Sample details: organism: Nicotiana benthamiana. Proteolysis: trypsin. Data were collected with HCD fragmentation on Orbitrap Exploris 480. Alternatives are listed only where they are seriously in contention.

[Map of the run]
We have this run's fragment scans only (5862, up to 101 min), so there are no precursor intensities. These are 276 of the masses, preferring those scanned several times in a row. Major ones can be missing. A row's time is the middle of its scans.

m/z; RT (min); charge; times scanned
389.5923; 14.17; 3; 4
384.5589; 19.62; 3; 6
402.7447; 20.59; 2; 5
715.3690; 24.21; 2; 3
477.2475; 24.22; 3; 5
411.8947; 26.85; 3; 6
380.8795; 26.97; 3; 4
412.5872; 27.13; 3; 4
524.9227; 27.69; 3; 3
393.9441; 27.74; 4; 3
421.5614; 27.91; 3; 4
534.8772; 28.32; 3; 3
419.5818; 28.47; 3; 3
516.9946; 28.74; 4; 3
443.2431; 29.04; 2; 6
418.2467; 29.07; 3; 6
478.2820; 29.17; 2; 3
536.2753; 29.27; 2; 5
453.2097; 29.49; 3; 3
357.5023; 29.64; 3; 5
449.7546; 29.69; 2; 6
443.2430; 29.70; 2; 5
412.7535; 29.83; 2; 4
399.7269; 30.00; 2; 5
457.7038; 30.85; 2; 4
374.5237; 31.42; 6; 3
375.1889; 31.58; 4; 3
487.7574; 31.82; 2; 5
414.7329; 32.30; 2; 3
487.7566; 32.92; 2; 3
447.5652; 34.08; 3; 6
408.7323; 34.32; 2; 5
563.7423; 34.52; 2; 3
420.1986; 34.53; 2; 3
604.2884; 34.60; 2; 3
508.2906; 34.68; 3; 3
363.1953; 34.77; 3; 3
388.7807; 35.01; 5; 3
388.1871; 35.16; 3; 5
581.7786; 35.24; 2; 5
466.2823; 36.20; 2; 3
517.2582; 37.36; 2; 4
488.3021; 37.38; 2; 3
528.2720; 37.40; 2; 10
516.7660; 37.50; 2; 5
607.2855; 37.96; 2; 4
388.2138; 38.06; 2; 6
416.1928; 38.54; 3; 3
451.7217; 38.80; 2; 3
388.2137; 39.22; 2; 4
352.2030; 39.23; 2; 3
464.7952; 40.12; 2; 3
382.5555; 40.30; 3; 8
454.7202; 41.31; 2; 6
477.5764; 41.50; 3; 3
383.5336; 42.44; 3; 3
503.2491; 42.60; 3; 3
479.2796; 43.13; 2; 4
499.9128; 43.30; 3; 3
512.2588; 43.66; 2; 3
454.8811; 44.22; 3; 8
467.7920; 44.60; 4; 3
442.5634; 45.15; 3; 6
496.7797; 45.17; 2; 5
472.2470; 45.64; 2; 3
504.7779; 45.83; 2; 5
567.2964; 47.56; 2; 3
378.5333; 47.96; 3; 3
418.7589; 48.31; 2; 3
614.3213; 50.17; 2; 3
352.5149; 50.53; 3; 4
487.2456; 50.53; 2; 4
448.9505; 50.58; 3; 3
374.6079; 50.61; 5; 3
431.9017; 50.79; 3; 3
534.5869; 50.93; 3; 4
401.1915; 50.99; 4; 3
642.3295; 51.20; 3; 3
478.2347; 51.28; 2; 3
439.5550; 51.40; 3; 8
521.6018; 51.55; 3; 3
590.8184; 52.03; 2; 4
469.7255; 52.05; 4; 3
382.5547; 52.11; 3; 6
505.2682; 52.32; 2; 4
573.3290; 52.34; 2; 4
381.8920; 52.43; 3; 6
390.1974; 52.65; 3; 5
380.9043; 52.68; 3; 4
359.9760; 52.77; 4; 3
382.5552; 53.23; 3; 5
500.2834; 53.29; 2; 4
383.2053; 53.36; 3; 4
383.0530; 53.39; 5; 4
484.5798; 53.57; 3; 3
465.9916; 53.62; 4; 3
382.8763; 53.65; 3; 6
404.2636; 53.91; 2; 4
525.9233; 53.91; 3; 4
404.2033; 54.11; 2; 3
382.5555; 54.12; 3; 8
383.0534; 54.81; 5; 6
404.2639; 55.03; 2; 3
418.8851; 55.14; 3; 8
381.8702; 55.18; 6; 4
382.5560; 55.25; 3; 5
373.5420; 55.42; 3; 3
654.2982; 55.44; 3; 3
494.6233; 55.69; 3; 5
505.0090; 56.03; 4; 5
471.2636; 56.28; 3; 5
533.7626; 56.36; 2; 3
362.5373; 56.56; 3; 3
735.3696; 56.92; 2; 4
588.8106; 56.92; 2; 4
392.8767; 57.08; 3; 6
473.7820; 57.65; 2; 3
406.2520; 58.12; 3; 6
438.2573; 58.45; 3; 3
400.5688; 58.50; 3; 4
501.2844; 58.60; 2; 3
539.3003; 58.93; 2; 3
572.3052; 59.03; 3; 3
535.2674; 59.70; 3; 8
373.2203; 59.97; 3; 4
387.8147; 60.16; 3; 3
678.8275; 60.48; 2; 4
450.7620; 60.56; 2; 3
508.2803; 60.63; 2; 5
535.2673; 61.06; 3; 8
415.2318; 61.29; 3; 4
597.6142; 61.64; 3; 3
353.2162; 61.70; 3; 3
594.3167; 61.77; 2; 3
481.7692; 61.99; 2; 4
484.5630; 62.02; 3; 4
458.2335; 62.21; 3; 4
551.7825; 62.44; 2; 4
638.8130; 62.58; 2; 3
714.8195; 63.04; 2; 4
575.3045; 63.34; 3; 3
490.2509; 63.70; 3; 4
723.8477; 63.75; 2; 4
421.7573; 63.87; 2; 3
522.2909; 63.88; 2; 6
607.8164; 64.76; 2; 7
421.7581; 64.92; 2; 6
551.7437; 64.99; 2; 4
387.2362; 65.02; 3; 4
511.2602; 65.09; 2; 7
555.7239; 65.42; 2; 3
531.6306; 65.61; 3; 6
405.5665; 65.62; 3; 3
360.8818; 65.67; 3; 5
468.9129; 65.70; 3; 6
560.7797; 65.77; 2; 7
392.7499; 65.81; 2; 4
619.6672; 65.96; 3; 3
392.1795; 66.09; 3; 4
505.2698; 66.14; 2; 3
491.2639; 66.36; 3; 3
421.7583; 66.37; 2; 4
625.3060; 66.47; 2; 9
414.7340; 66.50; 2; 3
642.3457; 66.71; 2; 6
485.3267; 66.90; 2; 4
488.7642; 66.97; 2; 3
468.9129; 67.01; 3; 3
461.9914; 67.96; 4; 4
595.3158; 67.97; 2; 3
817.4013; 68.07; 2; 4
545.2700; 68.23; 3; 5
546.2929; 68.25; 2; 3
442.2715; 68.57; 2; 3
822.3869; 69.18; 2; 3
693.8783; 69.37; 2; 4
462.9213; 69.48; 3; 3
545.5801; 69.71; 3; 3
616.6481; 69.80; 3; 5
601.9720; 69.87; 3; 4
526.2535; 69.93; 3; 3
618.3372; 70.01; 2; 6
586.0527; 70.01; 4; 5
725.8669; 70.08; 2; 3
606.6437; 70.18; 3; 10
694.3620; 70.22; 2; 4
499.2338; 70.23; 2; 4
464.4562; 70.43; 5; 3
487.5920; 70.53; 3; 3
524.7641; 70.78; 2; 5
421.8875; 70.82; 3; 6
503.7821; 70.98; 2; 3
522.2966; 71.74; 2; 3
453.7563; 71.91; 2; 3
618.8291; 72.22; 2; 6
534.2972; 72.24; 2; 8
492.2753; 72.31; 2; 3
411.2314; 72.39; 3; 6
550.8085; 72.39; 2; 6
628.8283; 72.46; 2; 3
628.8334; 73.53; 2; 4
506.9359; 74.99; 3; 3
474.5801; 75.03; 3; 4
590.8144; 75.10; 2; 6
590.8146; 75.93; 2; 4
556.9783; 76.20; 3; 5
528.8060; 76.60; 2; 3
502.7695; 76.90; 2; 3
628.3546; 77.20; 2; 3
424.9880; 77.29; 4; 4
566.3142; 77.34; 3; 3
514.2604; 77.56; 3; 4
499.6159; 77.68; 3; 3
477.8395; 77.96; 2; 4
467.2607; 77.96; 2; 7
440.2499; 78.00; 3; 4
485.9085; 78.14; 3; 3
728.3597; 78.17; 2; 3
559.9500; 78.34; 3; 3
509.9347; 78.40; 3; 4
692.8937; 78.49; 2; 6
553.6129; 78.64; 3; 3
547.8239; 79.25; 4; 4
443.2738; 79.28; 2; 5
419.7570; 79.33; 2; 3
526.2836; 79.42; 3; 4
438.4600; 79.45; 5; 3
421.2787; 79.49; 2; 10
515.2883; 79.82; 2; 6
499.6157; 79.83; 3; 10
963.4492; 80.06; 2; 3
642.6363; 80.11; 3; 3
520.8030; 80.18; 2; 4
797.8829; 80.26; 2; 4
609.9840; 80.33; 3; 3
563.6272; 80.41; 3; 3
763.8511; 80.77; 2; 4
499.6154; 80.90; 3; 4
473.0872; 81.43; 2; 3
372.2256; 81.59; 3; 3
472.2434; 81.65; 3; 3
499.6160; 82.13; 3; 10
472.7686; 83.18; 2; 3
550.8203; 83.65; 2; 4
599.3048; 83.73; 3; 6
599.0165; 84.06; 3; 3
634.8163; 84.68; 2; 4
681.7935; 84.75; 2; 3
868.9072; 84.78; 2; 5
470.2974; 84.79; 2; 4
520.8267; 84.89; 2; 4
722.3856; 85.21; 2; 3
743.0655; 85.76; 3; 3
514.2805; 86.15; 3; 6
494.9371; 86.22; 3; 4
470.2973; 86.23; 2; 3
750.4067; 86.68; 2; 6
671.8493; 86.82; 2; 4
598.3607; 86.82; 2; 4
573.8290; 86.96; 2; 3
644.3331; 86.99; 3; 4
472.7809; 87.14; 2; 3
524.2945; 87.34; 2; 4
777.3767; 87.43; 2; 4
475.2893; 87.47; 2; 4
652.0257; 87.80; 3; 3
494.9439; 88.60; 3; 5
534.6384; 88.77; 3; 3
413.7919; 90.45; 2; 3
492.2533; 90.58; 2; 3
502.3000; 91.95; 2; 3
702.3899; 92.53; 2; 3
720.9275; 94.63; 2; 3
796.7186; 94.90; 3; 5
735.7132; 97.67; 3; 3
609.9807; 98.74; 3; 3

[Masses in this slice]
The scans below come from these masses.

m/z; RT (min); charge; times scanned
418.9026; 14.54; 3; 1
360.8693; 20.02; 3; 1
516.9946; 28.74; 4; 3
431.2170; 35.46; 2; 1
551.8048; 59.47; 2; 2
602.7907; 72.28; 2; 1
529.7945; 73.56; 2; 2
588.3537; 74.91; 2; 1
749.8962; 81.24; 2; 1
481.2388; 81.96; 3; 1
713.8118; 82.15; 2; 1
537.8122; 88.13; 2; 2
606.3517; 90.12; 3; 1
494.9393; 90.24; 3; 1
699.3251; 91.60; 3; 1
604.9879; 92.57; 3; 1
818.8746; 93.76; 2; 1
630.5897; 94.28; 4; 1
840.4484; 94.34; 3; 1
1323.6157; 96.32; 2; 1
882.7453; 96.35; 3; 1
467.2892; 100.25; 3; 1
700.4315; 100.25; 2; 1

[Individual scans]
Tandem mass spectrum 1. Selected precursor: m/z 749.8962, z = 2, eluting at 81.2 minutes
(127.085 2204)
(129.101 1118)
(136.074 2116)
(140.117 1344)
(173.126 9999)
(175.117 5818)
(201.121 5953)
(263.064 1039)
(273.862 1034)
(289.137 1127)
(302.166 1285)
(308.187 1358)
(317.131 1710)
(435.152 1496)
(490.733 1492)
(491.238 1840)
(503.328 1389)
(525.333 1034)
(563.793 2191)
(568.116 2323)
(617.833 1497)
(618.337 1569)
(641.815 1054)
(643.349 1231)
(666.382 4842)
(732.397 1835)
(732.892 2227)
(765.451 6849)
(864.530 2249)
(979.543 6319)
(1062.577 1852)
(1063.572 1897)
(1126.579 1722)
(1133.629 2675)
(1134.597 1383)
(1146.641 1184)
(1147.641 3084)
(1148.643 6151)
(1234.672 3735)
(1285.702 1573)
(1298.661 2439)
Identified fragments:
a2 173.126
y6 765.451
y8 979.543
b2 201.121
y1 175.117
y5 666.382
y11 1298.661
y9++ 563.793
immonium Y 136.074
y9-CH4SO iso1 1063.572
y9-CH4SO 1062.577
y9 1126.579
int TAM[Oxidation]D 435.152
y4 503.328
b3 302.166
int M[Oxidation]D 263.064
Likeliest peptide: TVTAM[Oxidation]DVVYSLKR
Chance of being right: 90%
Other candidates: nothing close

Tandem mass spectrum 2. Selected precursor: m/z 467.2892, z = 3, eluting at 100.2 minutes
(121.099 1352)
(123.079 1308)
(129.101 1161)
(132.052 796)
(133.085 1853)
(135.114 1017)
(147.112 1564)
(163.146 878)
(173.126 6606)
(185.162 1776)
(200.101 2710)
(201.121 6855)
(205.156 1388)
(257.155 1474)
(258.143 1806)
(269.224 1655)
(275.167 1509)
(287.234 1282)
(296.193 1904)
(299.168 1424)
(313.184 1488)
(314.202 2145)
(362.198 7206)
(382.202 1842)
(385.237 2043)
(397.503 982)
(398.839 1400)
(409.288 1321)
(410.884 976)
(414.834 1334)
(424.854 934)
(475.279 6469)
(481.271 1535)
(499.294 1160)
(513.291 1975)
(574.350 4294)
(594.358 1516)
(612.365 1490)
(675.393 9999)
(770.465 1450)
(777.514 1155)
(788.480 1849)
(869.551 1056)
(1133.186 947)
Identified fragments:
y6 675.393
y3 362.198
b2 201.121
a2 173.126
y4 475.279
y5 574.350
int AQ 200.101
b3 314.202
b4 385.237
b5 513.291
b3-H2O 296.193
y7 788.480
y2-NH3 258.143
y1 147.112
b6-H2O 594.358
y2 275.167
b6 612.365
int IAQ 313.184
y7-H2O 770.465
int AQV 299.168
y1-H2O 129.101
y9-H2O++ 499.294
Likeliest peptide: LSIAQVLTVISQK
Chance of being right: 99%
Other candidates: nothing close

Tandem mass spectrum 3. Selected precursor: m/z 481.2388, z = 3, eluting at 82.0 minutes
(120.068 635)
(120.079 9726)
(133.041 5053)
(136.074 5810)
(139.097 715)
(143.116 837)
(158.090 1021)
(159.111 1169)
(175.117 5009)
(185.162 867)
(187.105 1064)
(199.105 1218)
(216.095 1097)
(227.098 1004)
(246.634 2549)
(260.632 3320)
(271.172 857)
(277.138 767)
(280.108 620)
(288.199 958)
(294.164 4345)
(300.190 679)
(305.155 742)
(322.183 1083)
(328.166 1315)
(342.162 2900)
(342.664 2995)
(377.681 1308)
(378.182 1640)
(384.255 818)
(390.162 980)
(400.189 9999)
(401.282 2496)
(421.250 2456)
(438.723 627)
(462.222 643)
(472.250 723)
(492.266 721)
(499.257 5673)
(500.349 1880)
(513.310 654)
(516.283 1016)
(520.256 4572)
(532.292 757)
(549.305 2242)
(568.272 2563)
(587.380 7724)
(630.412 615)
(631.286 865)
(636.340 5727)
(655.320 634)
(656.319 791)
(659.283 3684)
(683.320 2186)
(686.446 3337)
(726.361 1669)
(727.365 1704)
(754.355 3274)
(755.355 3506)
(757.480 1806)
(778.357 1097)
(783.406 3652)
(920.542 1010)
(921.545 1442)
Identified fragments:
b4 400.189
immonium F 120.079
y5 636.340
b5 499.257
immonium C(cam) 133.041
y1 175.117
b6 659.283
y6 783.406
y3 421.250
y4 549.305
y2 322.183
y1-NH3 158.090
a6 631.286
y2-NH3 305.155
Likeliest peptide: RAGDVC[Carbamidomethyl]FSQVFR
Chance of being right: 99%
Other candidates: nothing close

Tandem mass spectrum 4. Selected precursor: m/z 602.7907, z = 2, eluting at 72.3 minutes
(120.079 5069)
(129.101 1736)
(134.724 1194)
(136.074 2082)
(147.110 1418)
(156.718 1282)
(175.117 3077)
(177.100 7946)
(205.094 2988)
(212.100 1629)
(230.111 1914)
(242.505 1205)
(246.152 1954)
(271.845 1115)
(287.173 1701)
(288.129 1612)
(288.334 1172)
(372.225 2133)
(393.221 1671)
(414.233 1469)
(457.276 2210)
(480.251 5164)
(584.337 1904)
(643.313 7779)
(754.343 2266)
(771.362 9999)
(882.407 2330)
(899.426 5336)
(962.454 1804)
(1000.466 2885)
Identified fragments:
y6 771.362
a2 177.100
y5 643.313
y7 899.426
y4 480.251
immonium F 120.079
y1 175.117
b2 205.094
y8 1000.466
y7-NH3 882.407
y6-NH3 754.343
immonium Y 136.074
y2 246.152
int TQ 230.111
y3 393.221
int TQ-H2O 212.100
b3-H2O 288.129
Likeliest peptide: GFTQQYSFAR
Chance of being right: 99%
Other candidates: nothing close

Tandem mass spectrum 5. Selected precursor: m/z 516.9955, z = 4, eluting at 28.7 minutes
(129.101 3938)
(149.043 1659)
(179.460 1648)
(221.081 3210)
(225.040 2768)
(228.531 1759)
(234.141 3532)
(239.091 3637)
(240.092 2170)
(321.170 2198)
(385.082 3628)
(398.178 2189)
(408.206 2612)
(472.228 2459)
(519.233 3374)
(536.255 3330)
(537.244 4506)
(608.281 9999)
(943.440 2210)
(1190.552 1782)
Identified fragments:
y6 608.281
y5 537.244
y1-H2O 129.101
y2 234.141
y5-H2O 519.233
b9++ 536.255
y4 408.206
b8++ 472.228
b8 943.440
y3 321.170
Likeliest peptide: KFSHLNSEQSNNAAESSSK
Chance of being right: 90%
Other candidates: nothing close

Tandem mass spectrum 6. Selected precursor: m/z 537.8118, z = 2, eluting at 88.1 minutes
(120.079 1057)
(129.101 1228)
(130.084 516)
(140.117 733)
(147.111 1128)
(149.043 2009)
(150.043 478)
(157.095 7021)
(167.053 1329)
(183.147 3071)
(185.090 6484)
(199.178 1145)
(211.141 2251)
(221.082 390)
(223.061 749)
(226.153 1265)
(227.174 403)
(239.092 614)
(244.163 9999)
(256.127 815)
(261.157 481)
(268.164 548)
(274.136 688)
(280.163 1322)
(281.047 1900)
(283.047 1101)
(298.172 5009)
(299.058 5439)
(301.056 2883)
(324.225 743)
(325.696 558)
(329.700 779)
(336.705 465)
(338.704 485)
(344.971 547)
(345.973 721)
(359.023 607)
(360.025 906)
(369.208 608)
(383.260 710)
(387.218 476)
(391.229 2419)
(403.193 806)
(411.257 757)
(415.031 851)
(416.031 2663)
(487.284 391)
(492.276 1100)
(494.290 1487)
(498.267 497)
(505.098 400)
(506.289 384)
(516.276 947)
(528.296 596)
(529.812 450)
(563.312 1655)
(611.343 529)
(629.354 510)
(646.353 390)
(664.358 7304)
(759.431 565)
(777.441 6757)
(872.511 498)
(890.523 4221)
Identified fragments:
y2 244.163
y6 664.358
a2 157.095
y7 777.441
b2 185.090
b3 298.172
y8 890.523
int PL-CO 183.147
y3 391.229
int PL 211.141
y5 563.312
y9++ 494.290
b3-H2O 280.163
y2-H2O 226.153
y1-H2O 129.101
int LL-CO 199.178
y1 147.111
y4 492.276
immonium F 120.079
int TAT-H2O 256.127
b4 411.257
int PLL 324.225
a4 383.260
int TAT 274.136
y7-H2O 759.431
y1-NH3 130.084
y8-H2O 872.511
int LTAT 387.218
int LL 227.174
y6-H2O 646.353
Likeliest peptide: SPLLTATFPK
Chance of being right: 75%
Other candidates: anything else (25%)

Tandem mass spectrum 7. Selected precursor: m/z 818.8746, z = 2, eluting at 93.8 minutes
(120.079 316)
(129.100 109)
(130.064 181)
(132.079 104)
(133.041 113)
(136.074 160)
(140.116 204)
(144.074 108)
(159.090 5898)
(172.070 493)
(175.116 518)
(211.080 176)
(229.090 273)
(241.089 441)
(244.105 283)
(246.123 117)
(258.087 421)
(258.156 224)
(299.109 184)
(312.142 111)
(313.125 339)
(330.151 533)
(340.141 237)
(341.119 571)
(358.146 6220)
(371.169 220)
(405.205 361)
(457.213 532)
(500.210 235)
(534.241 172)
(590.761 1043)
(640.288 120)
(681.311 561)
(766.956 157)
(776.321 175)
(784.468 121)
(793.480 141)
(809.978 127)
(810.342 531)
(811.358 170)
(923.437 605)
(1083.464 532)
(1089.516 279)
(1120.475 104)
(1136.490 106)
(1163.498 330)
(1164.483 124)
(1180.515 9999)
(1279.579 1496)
Identified fragments:
y9 1180.515
b3 358.146
immonium W 159.090
y10 1279.579
y9++ 590.761
y7 923.437
b3-NH3 341.119
y5 681.311
a3 330.151
b4 457.213
y8 1083.464
y6 810.342
y1 175.116
b2 172.070
int PC[Carbamidomethyl] 258.087
y3 405.205
y9-NH3 1163.498
immonium F 120.079
int GW 244.105
b3-H2O 340.141
int PC[Carbamidomethyl]LE 500.210
int PC[Carbamidomethyl]L 371.169
int PC[Carbamidomethyl]LEFE 776.321
y4 534.241
y10++ 640.288
immonium C(cam) 133.041
a2 144.074
Likeliest peptide: NGWVPC[Carbamidomethyl]LEFETER
Chance of being right: 99%
Other candidates: nothing close

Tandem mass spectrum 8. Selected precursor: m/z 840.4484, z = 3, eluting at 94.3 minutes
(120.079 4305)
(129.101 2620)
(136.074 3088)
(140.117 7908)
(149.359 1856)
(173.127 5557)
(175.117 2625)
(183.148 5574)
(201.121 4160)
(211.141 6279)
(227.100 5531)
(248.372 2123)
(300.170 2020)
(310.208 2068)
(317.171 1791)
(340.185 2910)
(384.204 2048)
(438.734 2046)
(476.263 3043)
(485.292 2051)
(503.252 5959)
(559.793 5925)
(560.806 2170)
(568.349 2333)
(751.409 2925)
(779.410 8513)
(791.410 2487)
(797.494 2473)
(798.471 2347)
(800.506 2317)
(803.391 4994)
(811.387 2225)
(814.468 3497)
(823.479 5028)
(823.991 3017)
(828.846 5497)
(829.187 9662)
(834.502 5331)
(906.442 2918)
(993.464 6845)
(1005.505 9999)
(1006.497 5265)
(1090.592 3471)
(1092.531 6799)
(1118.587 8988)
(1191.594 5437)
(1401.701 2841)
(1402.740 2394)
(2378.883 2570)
Identified fragments:
b9 1005.505
b10 1118.587
b7 779.410
y9 993.464
y10 1092.531
b9++ 503.252
b10++ 559.793
y11 1191.594
a10 1090.592
y4 476.263
y8 906.442
int PEL 340.185
y1-H2O 129.101
y7 791.410
int PLV 310.208
b8++ 438.734
Likeliest peptide: GHRIESVPELPLVVSDSVESIEK
Chance of being right: 90%
Other candidates: nothing close

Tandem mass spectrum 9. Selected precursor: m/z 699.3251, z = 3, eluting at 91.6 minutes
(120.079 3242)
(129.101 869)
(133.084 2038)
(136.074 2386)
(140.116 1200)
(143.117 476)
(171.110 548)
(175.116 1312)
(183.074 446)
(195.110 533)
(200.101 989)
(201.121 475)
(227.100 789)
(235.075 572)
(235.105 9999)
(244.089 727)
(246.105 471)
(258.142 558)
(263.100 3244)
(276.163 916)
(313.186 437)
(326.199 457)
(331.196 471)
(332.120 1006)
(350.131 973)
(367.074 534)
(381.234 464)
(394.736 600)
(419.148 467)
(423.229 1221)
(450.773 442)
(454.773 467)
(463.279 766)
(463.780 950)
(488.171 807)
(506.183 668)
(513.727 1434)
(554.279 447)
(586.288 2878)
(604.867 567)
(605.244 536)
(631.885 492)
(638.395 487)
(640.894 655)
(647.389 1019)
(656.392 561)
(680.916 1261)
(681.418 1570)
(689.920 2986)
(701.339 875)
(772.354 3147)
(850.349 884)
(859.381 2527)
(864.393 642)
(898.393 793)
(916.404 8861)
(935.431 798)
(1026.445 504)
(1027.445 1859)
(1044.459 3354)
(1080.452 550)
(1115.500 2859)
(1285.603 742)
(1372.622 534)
Identified fragments:
a2 235.105
y8 916.404
y9 1044.459
b2 263.100
immonium F 120.079
y6 772.354
y4 586.288
y10 1115.500
y7 859.381
immonium Y 136.074
y9-NH3 1027.445
y9-H2O++ 513.727
y1 175.116
y3 423.229
b3-H2O 332.120
int AQ 200.101
b3 350.131
y2 276.163
b9-H2O 850.349
y8-H2O 898.393
y12 1285.603
b5-H2O 506.183
int SGL 258.142
int GL 171.110
b6-H2O 605.244
y13 1372.622
y9-H2O 1026.445
int GL-CO 143.117
int VT 201.121
int TSG 246.105
b4-H2O 419.148
int LAQ 313.186
Likeliest peptide: DFSSSVTSGLAQGSGEYFTR
Chance of being right: 99%
Other candidates: nothing close

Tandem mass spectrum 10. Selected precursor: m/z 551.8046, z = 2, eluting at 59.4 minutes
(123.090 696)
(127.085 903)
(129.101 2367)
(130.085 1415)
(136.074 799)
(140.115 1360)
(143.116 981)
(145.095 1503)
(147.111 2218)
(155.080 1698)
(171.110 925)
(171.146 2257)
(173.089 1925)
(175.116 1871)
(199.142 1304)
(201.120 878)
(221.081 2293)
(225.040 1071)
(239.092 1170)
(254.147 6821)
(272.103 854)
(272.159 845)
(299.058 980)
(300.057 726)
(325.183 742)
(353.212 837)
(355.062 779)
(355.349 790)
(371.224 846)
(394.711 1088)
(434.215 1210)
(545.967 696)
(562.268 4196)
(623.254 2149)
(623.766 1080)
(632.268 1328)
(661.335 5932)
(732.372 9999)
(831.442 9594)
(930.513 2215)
Identified fragments:
y6 732.372
y7 831.442
b3-H2O 254.147
y5 661.335
y4 562.268
int VV-CO 171.146
y8 930.513
b2 173.089
y1 175.116
b2-H2O 155.080
a2 145.095
int VV 199.142
y3 434.215
int VA-CO 143.116
int VA 171.110
int TV 201.120
b4 371.224
b3 272.159
b4-H2O 353.212
Likeliest peptide: ATVVAVQQMR
Chance of being right: 99%
Other candidates: nothing close

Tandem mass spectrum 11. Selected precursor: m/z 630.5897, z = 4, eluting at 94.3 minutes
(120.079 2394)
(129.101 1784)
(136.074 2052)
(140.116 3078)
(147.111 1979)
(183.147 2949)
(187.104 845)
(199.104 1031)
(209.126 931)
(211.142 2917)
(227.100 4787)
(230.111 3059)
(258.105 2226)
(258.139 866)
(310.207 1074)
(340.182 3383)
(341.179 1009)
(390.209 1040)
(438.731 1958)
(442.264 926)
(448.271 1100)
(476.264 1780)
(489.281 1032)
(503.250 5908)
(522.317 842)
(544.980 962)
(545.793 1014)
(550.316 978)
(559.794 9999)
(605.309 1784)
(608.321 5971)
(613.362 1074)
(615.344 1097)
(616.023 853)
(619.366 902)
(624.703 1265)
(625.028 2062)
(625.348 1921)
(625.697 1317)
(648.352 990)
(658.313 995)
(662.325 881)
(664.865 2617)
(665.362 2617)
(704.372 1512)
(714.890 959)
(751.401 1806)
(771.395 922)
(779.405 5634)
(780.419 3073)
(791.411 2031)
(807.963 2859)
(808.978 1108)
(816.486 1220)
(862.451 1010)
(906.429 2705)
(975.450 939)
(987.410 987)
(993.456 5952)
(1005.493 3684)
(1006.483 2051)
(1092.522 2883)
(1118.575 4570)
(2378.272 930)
The same neutral mass as scan 8, at another charge and at about the same time. Recurring here: scan 8's b9++, b10, b10++, y4, y7, y8, y9 and y10.
Identified fragments:
b10++ 559.794
b11++ 608.321
y9 993.456
b9++ 503.250
b7 779.405
int PE 227.100
b10 1118.575
b9 1005.493
int PEL 340.182
int LP-CO 183.147
int LP 211.142
y10 1092.522
y8 906.429
b12++ 664.865
b12++ iso1 665.362
y7 791.411
y1 147.111
b8++ 438.731
y1-H2O 129.101
y5 605.309
y4 476.264
y6 704.372
int PLV 310.207
b7++ 390.209
int PE-CO 199.104
y16-NH3++ 862.451
int PELPL 550.316
y9-H2O 975.450
b6-H2O 662.325
y2-H2O 258.139
int SV 187.104
Likeliest peptide: GHRIESVPELPLVVSDSVESIEK
Chance of being right: 99%
Other candidates: nothing close

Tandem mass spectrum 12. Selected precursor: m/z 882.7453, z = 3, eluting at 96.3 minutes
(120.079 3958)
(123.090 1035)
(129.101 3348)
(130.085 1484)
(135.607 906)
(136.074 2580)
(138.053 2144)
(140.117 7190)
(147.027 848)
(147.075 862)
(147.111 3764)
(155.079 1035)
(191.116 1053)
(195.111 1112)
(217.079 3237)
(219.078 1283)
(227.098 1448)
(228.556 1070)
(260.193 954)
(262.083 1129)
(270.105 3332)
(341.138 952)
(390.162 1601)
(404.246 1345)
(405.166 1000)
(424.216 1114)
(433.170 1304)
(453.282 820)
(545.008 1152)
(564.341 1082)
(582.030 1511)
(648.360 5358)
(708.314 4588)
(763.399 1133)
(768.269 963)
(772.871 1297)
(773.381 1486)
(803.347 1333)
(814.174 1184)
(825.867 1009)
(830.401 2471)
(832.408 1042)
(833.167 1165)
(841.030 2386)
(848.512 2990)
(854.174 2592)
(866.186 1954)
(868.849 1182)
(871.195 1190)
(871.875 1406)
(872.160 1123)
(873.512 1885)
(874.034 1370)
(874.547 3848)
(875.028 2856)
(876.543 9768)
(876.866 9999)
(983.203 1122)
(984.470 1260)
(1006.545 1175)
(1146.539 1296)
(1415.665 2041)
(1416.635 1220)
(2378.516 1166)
Identified fragments:
y6 648.360
y13++ 708.314
immonium F 120.079
y1 147.111
y1-H2O 129.101
int PGD 270.105
b2 217.079
immonium Y 136.074
y13 1415.665
int PEY 390.162
y1-NH3 130.085
y4 404.246
int PGDY 433.170
y10 1146.539
y7 763.399
b7 832.408
Likeliest peptide: SEIPEYLNGEVPGDYGYDPFGLSK
Chance of being right: 90%
Other candidates: nothing close

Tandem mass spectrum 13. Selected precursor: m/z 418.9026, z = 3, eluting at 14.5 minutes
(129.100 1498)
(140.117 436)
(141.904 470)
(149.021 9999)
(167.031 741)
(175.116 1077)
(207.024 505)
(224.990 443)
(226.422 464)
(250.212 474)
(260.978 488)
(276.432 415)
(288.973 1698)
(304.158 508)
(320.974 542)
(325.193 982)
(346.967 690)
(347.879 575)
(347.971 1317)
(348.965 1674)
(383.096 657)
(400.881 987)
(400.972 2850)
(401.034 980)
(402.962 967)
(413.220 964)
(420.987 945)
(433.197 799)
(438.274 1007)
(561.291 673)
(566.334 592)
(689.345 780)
Identified fragments:
y1 175.116
b4 438.274
b3 325.193
precursor-NH3+++ 413.220
y3 433.197
y5 689.345
y4 561.291
b5 566.334
y2 304.158
Likeliest peptide: RPALQQKEER
Chance of being right: 99%
Other candidates: nothing close

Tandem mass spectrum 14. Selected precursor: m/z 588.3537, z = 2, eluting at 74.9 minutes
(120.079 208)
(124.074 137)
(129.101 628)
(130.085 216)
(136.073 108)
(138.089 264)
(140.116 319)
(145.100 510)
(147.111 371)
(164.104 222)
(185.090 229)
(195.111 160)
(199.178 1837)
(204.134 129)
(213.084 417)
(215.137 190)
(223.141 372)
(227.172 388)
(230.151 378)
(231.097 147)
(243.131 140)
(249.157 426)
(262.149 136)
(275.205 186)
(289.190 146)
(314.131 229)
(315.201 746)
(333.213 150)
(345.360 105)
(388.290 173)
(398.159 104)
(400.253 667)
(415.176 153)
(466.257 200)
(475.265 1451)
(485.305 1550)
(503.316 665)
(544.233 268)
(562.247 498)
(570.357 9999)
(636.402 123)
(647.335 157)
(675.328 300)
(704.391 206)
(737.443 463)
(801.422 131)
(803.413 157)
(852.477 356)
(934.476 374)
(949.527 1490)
Identified fragments:
a2 199.178
y8 949.527
y8++ 475.265
y1-H2O 129.101
int PDTTF 562.247
y6 737.443
b2 227.172
y1 147.111
y7 852.477
int PDTTFI 675.328
int PDT 314.131
y1-NH3 130.085
immonium F 120.079
y8-H2O++ 466.257
y2 275.205
y3 388.290
int PDTT 415.176
y5 636.402
Likeliest peptide: IIPDTTFIKK
Chance of being right: 99%
Other candidates: nothing close

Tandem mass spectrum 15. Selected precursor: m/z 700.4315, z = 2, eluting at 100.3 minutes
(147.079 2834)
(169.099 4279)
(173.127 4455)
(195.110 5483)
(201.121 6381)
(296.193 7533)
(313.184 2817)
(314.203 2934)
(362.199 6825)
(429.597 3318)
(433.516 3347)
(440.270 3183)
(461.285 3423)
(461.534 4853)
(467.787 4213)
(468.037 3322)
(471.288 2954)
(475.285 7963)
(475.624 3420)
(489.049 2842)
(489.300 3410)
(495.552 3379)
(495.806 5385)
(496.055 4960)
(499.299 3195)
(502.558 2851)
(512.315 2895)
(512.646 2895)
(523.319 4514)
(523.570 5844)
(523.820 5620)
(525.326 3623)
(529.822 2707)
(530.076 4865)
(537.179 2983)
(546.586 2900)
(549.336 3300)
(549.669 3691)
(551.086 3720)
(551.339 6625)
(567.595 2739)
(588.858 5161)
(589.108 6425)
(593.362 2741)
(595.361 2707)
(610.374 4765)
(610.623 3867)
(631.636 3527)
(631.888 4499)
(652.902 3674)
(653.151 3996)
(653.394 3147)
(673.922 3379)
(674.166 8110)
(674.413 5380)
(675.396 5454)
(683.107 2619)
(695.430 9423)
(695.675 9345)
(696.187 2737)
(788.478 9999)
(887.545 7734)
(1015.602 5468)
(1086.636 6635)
Same neutral mass as scan 2, at another charge and at about the same time. Shared peaks include that scan's b2, b3, y3, y4, y6 and y7.
Identified fragments:
y7 788.478
y4 475.285
y8 887.545
b3-H2O 296.193
y3 362.199
y10 1086.636
b2 201.121
y9 1015.602
y6 675.396
a2 173.127
y9-H2O++ 499.299
b3 314.203
int IAQ 313.184
Likeliest peptide: LSIAQVLTVISQK
Chance of being right: 99%
Other candidates: nothing close

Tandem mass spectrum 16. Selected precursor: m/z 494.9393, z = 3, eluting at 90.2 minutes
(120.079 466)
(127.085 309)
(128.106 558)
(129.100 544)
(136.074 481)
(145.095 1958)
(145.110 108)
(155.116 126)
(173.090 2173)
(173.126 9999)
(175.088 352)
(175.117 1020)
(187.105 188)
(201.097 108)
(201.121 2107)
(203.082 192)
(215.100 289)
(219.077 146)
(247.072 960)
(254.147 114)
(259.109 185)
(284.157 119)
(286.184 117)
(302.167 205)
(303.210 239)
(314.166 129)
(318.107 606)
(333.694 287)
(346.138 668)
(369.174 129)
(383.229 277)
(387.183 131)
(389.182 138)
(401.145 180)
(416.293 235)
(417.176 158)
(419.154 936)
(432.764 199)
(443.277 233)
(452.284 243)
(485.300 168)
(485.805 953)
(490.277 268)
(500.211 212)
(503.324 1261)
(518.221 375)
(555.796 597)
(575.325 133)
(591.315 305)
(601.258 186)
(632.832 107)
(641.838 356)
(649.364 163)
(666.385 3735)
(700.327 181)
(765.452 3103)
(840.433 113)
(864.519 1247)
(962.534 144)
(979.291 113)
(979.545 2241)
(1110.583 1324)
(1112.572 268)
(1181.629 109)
Relative to scan 1, the neutral mass is about 15.98 Da lighter. Recurring here: that scan's b2, b3, y1, y4, y5, y6 and y8. Shifted by that mass, divided by the ion's charge: that scan's y9 to 1110.583, y9++ to 555.796.
Identified fragments:
a2 173.126
y5 666.385
y6 765.452
y8 979.545
int TA 173.090
b2 201.121
int TA-CO 145.095
y9 1110.583
y4 503.324
y7 864.519
y1 175.117
int MD 247.072
int TAMD 419.154
int MDV 346.138
int AMD 318.107
y9++ 555.796
immonium Y 136.074
y11++ 641.838
int AM-CO 175.088
y10++ 591.315
int DV 215.100
y5++ 333.694
y6++ 383.229
y8++ 490.277
y2 303.210
y3 416.293
b3 302.167
y7++ 432.764
int AM 203.082
int DV-CO 187.105
b6-H2O 601.258
b7-H2O 700.327
y5-NH3 649.364
int AMDV 417.176
int MD-CO 219.077
int DVV 314.166
b3-H2O 284.157
y2-NH3 286.184
y10 1181.629
y11-H2O++ 632.832
Likeliest peptide: TVTAMDVVYSLKR
Chance of being right: 99%
Other candidates: nothing close

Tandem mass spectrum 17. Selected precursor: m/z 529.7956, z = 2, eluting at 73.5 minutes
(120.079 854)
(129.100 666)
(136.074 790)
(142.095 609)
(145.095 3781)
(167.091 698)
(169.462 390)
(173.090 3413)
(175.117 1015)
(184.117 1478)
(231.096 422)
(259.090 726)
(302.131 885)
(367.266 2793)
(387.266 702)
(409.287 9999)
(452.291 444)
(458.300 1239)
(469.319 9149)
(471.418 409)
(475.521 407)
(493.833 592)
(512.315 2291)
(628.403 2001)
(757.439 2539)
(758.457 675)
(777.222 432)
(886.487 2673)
Identified fragments:
a2 145.095
b2 173.090
y8 886.487
y7 757.439
y5-NH3 512.315
y6 628.403
y4 458.300
y1 175.117
b3 302.131
y3 387.266
Likeliest peptide: TAEEVAALVR
Chance of being right: 99%
Other candidates: nothing close

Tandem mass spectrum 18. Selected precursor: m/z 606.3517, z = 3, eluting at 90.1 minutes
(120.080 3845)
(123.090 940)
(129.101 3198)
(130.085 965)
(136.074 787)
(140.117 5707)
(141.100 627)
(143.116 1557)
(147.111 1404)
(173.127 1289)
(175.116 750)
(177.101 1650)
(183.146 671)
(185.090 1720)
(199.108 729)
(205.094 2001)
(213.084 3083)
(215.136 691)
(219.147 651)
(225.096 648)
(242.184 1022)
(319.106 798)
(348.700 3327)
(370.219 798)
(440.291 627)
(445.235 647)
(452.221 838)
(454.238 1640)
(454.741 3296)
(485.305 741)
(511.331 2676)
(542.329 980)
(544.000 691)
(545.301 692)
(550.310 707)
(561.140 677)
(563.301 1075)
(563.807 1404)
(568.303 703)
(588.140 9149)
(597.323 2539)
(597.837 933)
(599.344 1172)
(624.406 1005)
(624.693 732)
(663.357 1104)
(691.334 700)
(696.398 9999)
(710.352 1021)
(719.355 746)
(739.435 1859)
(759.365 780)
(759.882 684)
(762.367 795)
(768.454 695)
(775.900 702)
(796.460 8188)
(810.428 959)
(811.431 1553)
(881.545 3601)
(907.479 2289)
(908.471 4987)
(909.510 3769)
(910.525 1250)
Identified fragments:
y7 696.398
b8 796.460
y9 908.471
y7++ 348.700
y9++ 454.741
y1-H2O 129.101
b5 511.331
y12++ 597.323
b7 739.435
y8 811.431
y1 147.111
y6 599.344
y2-H2O 242.184
b6 624.406
y5 542.329
y1-NH3 130.085
b7++ 370.219
y4 485.305
b4 440.291
Likeliest peptide: RLVAAIDGLPDPGGPQLK
Chance of being right: 90%
Other candidates: nothing close

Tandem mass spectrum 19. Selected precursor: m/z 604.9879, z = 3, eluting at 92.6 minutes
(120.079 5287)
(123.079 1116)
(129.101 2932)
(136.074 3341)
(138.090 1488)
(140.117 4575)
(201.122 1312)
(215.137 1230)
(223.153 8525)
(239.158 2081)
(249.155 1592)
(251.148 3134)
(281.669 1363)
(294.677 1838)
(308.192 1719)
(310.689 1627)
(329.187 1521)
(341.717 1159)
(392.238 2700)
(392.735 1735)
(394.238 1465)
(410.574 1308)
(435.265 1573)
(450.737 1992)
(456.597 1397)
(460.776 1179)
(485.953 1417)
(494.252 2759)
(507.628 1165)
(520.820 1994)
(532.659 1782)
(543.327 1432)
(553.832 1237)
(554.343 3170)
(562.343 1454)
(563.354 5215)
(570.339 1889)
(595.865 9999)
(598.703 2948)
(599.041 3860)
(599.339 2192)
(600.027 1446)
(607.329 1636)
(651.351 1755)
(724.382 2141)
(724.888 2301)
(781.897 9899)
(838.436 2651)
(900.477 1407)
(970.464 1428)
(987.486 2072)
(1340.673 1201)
Identified fragments:
y15++ 781.897
a2 223.153
immonium F 120.079
b2 251.148
y10++ 494.252
y16++ 838.436
y14++ iso1 724.888
y6 599.339
y14++ 724.382
y10 987.486
y9++ 450.737
y12++ 607.329
y3 329.187
y10-NH3 970.464
y9 900.477
Likeliest peptide: HIDFSLISPFGGGRPGR
Chance of being right: 90%
Other candidates: nothing close

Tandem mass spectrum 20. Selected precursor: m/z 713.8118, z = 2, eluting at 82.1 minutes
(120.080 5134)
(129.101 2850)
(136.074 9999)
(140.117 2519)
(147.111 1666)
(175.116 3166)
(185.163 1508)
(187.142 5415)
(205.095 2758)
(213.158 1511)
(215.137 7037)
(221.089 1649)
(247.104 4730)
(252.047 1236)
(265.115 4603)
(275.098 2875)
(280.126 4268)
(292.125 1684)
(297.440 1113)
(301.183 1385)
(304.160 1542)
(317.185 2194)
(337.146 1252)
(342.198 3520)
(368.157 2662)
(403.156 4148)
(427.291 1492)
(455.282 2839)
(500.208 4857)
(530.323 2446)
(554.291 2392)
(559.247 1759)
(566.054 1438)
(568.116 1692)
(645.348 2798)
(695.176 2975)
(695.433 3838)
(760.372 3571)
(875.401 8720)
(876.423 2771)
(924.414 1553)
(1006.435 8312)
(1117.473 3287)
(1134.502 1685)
Identified fragments:
immonium Y 136.074
y7 875.401
y8 1006.435
a2 265.115
b3-H2O 403.156
y6 760.372
int DLL 342.198
y9-NH3 1117.473
y1 175.116
b2-H2O 275.098
y5 645.348
y4 530.323
y9-NH3++ 559.247
y9 1134.502
int YQ 292.125
y2 304.160
Likeliest peptide: EYQMDDDLLER
Chance of being right: 99%
Other candidates: nothing close

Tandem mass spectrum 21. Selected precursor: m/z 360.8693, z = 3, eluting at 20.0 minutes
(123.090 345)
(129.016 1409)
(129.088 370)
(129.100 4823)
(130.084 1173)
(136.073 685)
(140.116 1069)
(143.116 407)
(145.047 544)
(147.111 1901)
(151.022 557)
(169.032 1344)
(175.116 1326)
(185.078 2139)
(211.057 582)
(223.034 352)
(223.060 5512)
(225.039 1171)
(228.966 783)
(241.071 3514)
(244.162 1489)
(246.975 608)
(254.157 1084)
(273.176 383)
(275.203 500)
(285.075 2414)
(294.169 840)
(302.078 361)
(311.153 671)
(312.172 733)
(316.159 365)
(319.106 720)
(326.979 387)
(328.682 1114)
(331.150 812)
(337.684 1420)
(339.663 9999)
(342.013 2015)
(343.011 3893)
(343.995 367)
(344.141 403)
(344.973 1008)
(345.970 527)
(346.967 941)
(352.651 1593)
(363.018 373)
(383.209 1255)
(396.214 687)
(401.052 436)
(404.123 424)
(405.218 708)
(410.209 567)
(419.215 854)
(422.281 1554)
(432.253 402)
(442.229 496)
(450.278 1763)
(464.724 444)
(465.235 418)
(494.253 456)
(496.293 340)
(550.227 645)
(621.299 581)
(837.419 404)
Identified fragments:
y1-H2O 129.100
y1 147.111
b4 450.278
a4 422.281
y2 244.162
b6++ 337.684
y1-NH3 130.084
b6-H2O++ 328.682
b2 254.157
b7++ 419.215
b5++ 294.169
y7-H2O++ 405.218
immonium Y 136.073
b7-H2O++ 410.209
y4 494.253
b7 837.419
y5++ 316.159
Likeliest peptide: RPPVHSYPK
Chance of being right: 99%
Other candidates: nothing close

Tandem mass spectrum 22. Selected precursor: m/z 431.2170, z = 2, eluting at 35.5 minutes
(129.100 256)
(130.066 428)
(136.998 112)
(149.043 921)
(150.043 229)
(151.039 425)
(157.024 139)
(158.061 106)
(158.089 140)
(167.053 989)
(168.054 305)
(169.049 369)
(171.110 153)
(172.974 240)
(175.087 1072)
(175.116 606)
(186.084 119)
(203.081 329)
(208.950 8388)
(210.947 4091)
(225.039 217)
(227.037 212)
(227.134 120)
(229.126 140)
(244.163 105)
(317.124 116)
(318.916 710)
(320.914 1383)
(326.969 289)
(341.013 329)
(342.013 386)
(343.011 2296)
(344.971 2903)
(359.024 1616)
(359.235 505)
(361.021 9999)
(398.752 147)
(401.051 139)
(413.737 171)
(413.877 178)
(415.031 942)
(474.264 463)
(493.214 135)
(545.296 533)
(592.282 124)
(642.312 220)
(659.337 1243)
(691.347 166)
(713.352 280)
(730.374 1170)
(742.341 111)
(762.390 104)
Identified fragments:
y6 659.337
y7 730.374
a2 175.087
y1 175.116
y5 545.296
y3 359.235
y4 474.264
b2 203.081
y7-NH3 713.352
y6-NH3 642.312
y2-NH3 229.126
y1-NH3 158.089
b3 317.124
Likeliest peptide: MANADIAR
Chance of being right: 45%
Other candidates: MANADLAR (45%)

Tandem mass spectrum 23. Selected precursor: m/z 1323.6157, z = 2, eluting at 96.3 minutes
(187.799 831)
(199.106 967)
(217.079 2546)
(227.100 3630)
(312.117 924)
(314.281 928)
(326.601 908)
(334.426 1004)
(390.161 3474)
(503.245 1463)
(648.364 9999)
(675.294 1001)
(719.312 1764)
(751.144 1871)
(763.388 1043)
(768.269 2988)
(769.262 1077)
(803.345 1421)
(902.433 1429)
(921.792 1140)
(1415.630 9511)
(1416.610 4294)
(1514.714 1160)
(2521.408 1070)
Same neutral mass as scan 12, at another charge and at about the same time. Recurring here: that scan's b2, y6 and y7.
Identified fragments:
y6 648.364
y13 1415.630
int PE 227.100
int PEY 390.161
b2 217.079
b6 719.312
int IPEY 503.245
y7 763.388
int PE-CO 199.106
Likeliest peptide: SEIPEYLNGEVPGDYGYDPFGLSK
Chance of being right: 90%
Other candidates: nothing close

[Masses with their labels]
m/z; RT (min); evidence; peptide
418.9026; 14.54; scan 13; RPALQQKEER
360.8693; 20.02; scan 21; RPPVHSYPK
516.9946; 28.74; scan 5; KFSHLNSEQSNNAAESSSK
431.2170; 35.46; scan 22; MANADIAR (I or L uncertain)
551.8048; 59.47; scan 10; ATVVAVQQMR
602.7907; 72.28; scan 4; GFTQQYSFAR
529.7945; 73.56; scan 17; TAEEVAALVR
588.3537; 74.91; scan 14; IIPDTTFIKK
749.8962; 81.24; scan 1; TVTAM[Oxidation]DVVYSLKR
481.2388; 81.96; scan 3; RAGDVC[Carbamidomethyl]FSQVFR
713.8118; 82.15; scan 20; EYQMDDDLLER
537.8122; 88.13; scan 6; SPLLTATFPK (uncertain)
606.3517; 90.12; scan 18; RLVAAIDGLPDPGGPQLK
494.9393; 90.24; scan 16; TVTAMDVVYSLKR
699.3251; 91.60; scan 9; DFSSSVTSGLAQGSGEYFTR
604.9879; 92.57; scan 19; HIDFSLISPFGGGRPGR
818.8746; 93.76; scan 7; NGWVPC[Carbamidomethyl]LEFETER
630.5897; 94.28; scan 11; GHRIESVPELPLVVSDSVESIEK
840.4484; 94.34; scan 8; GHRIESVPELPLVVSDSVESIEK
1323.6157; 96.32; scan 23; SEIPEYLNGEVPGDYGYDPFGLSK
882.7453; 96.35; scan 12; SEIPEYLNGEVPGDYGYDPFGLSK
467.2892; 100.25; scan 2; LSIAQVLTVISQK
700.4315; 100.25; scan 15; LSIAQVLTVISQK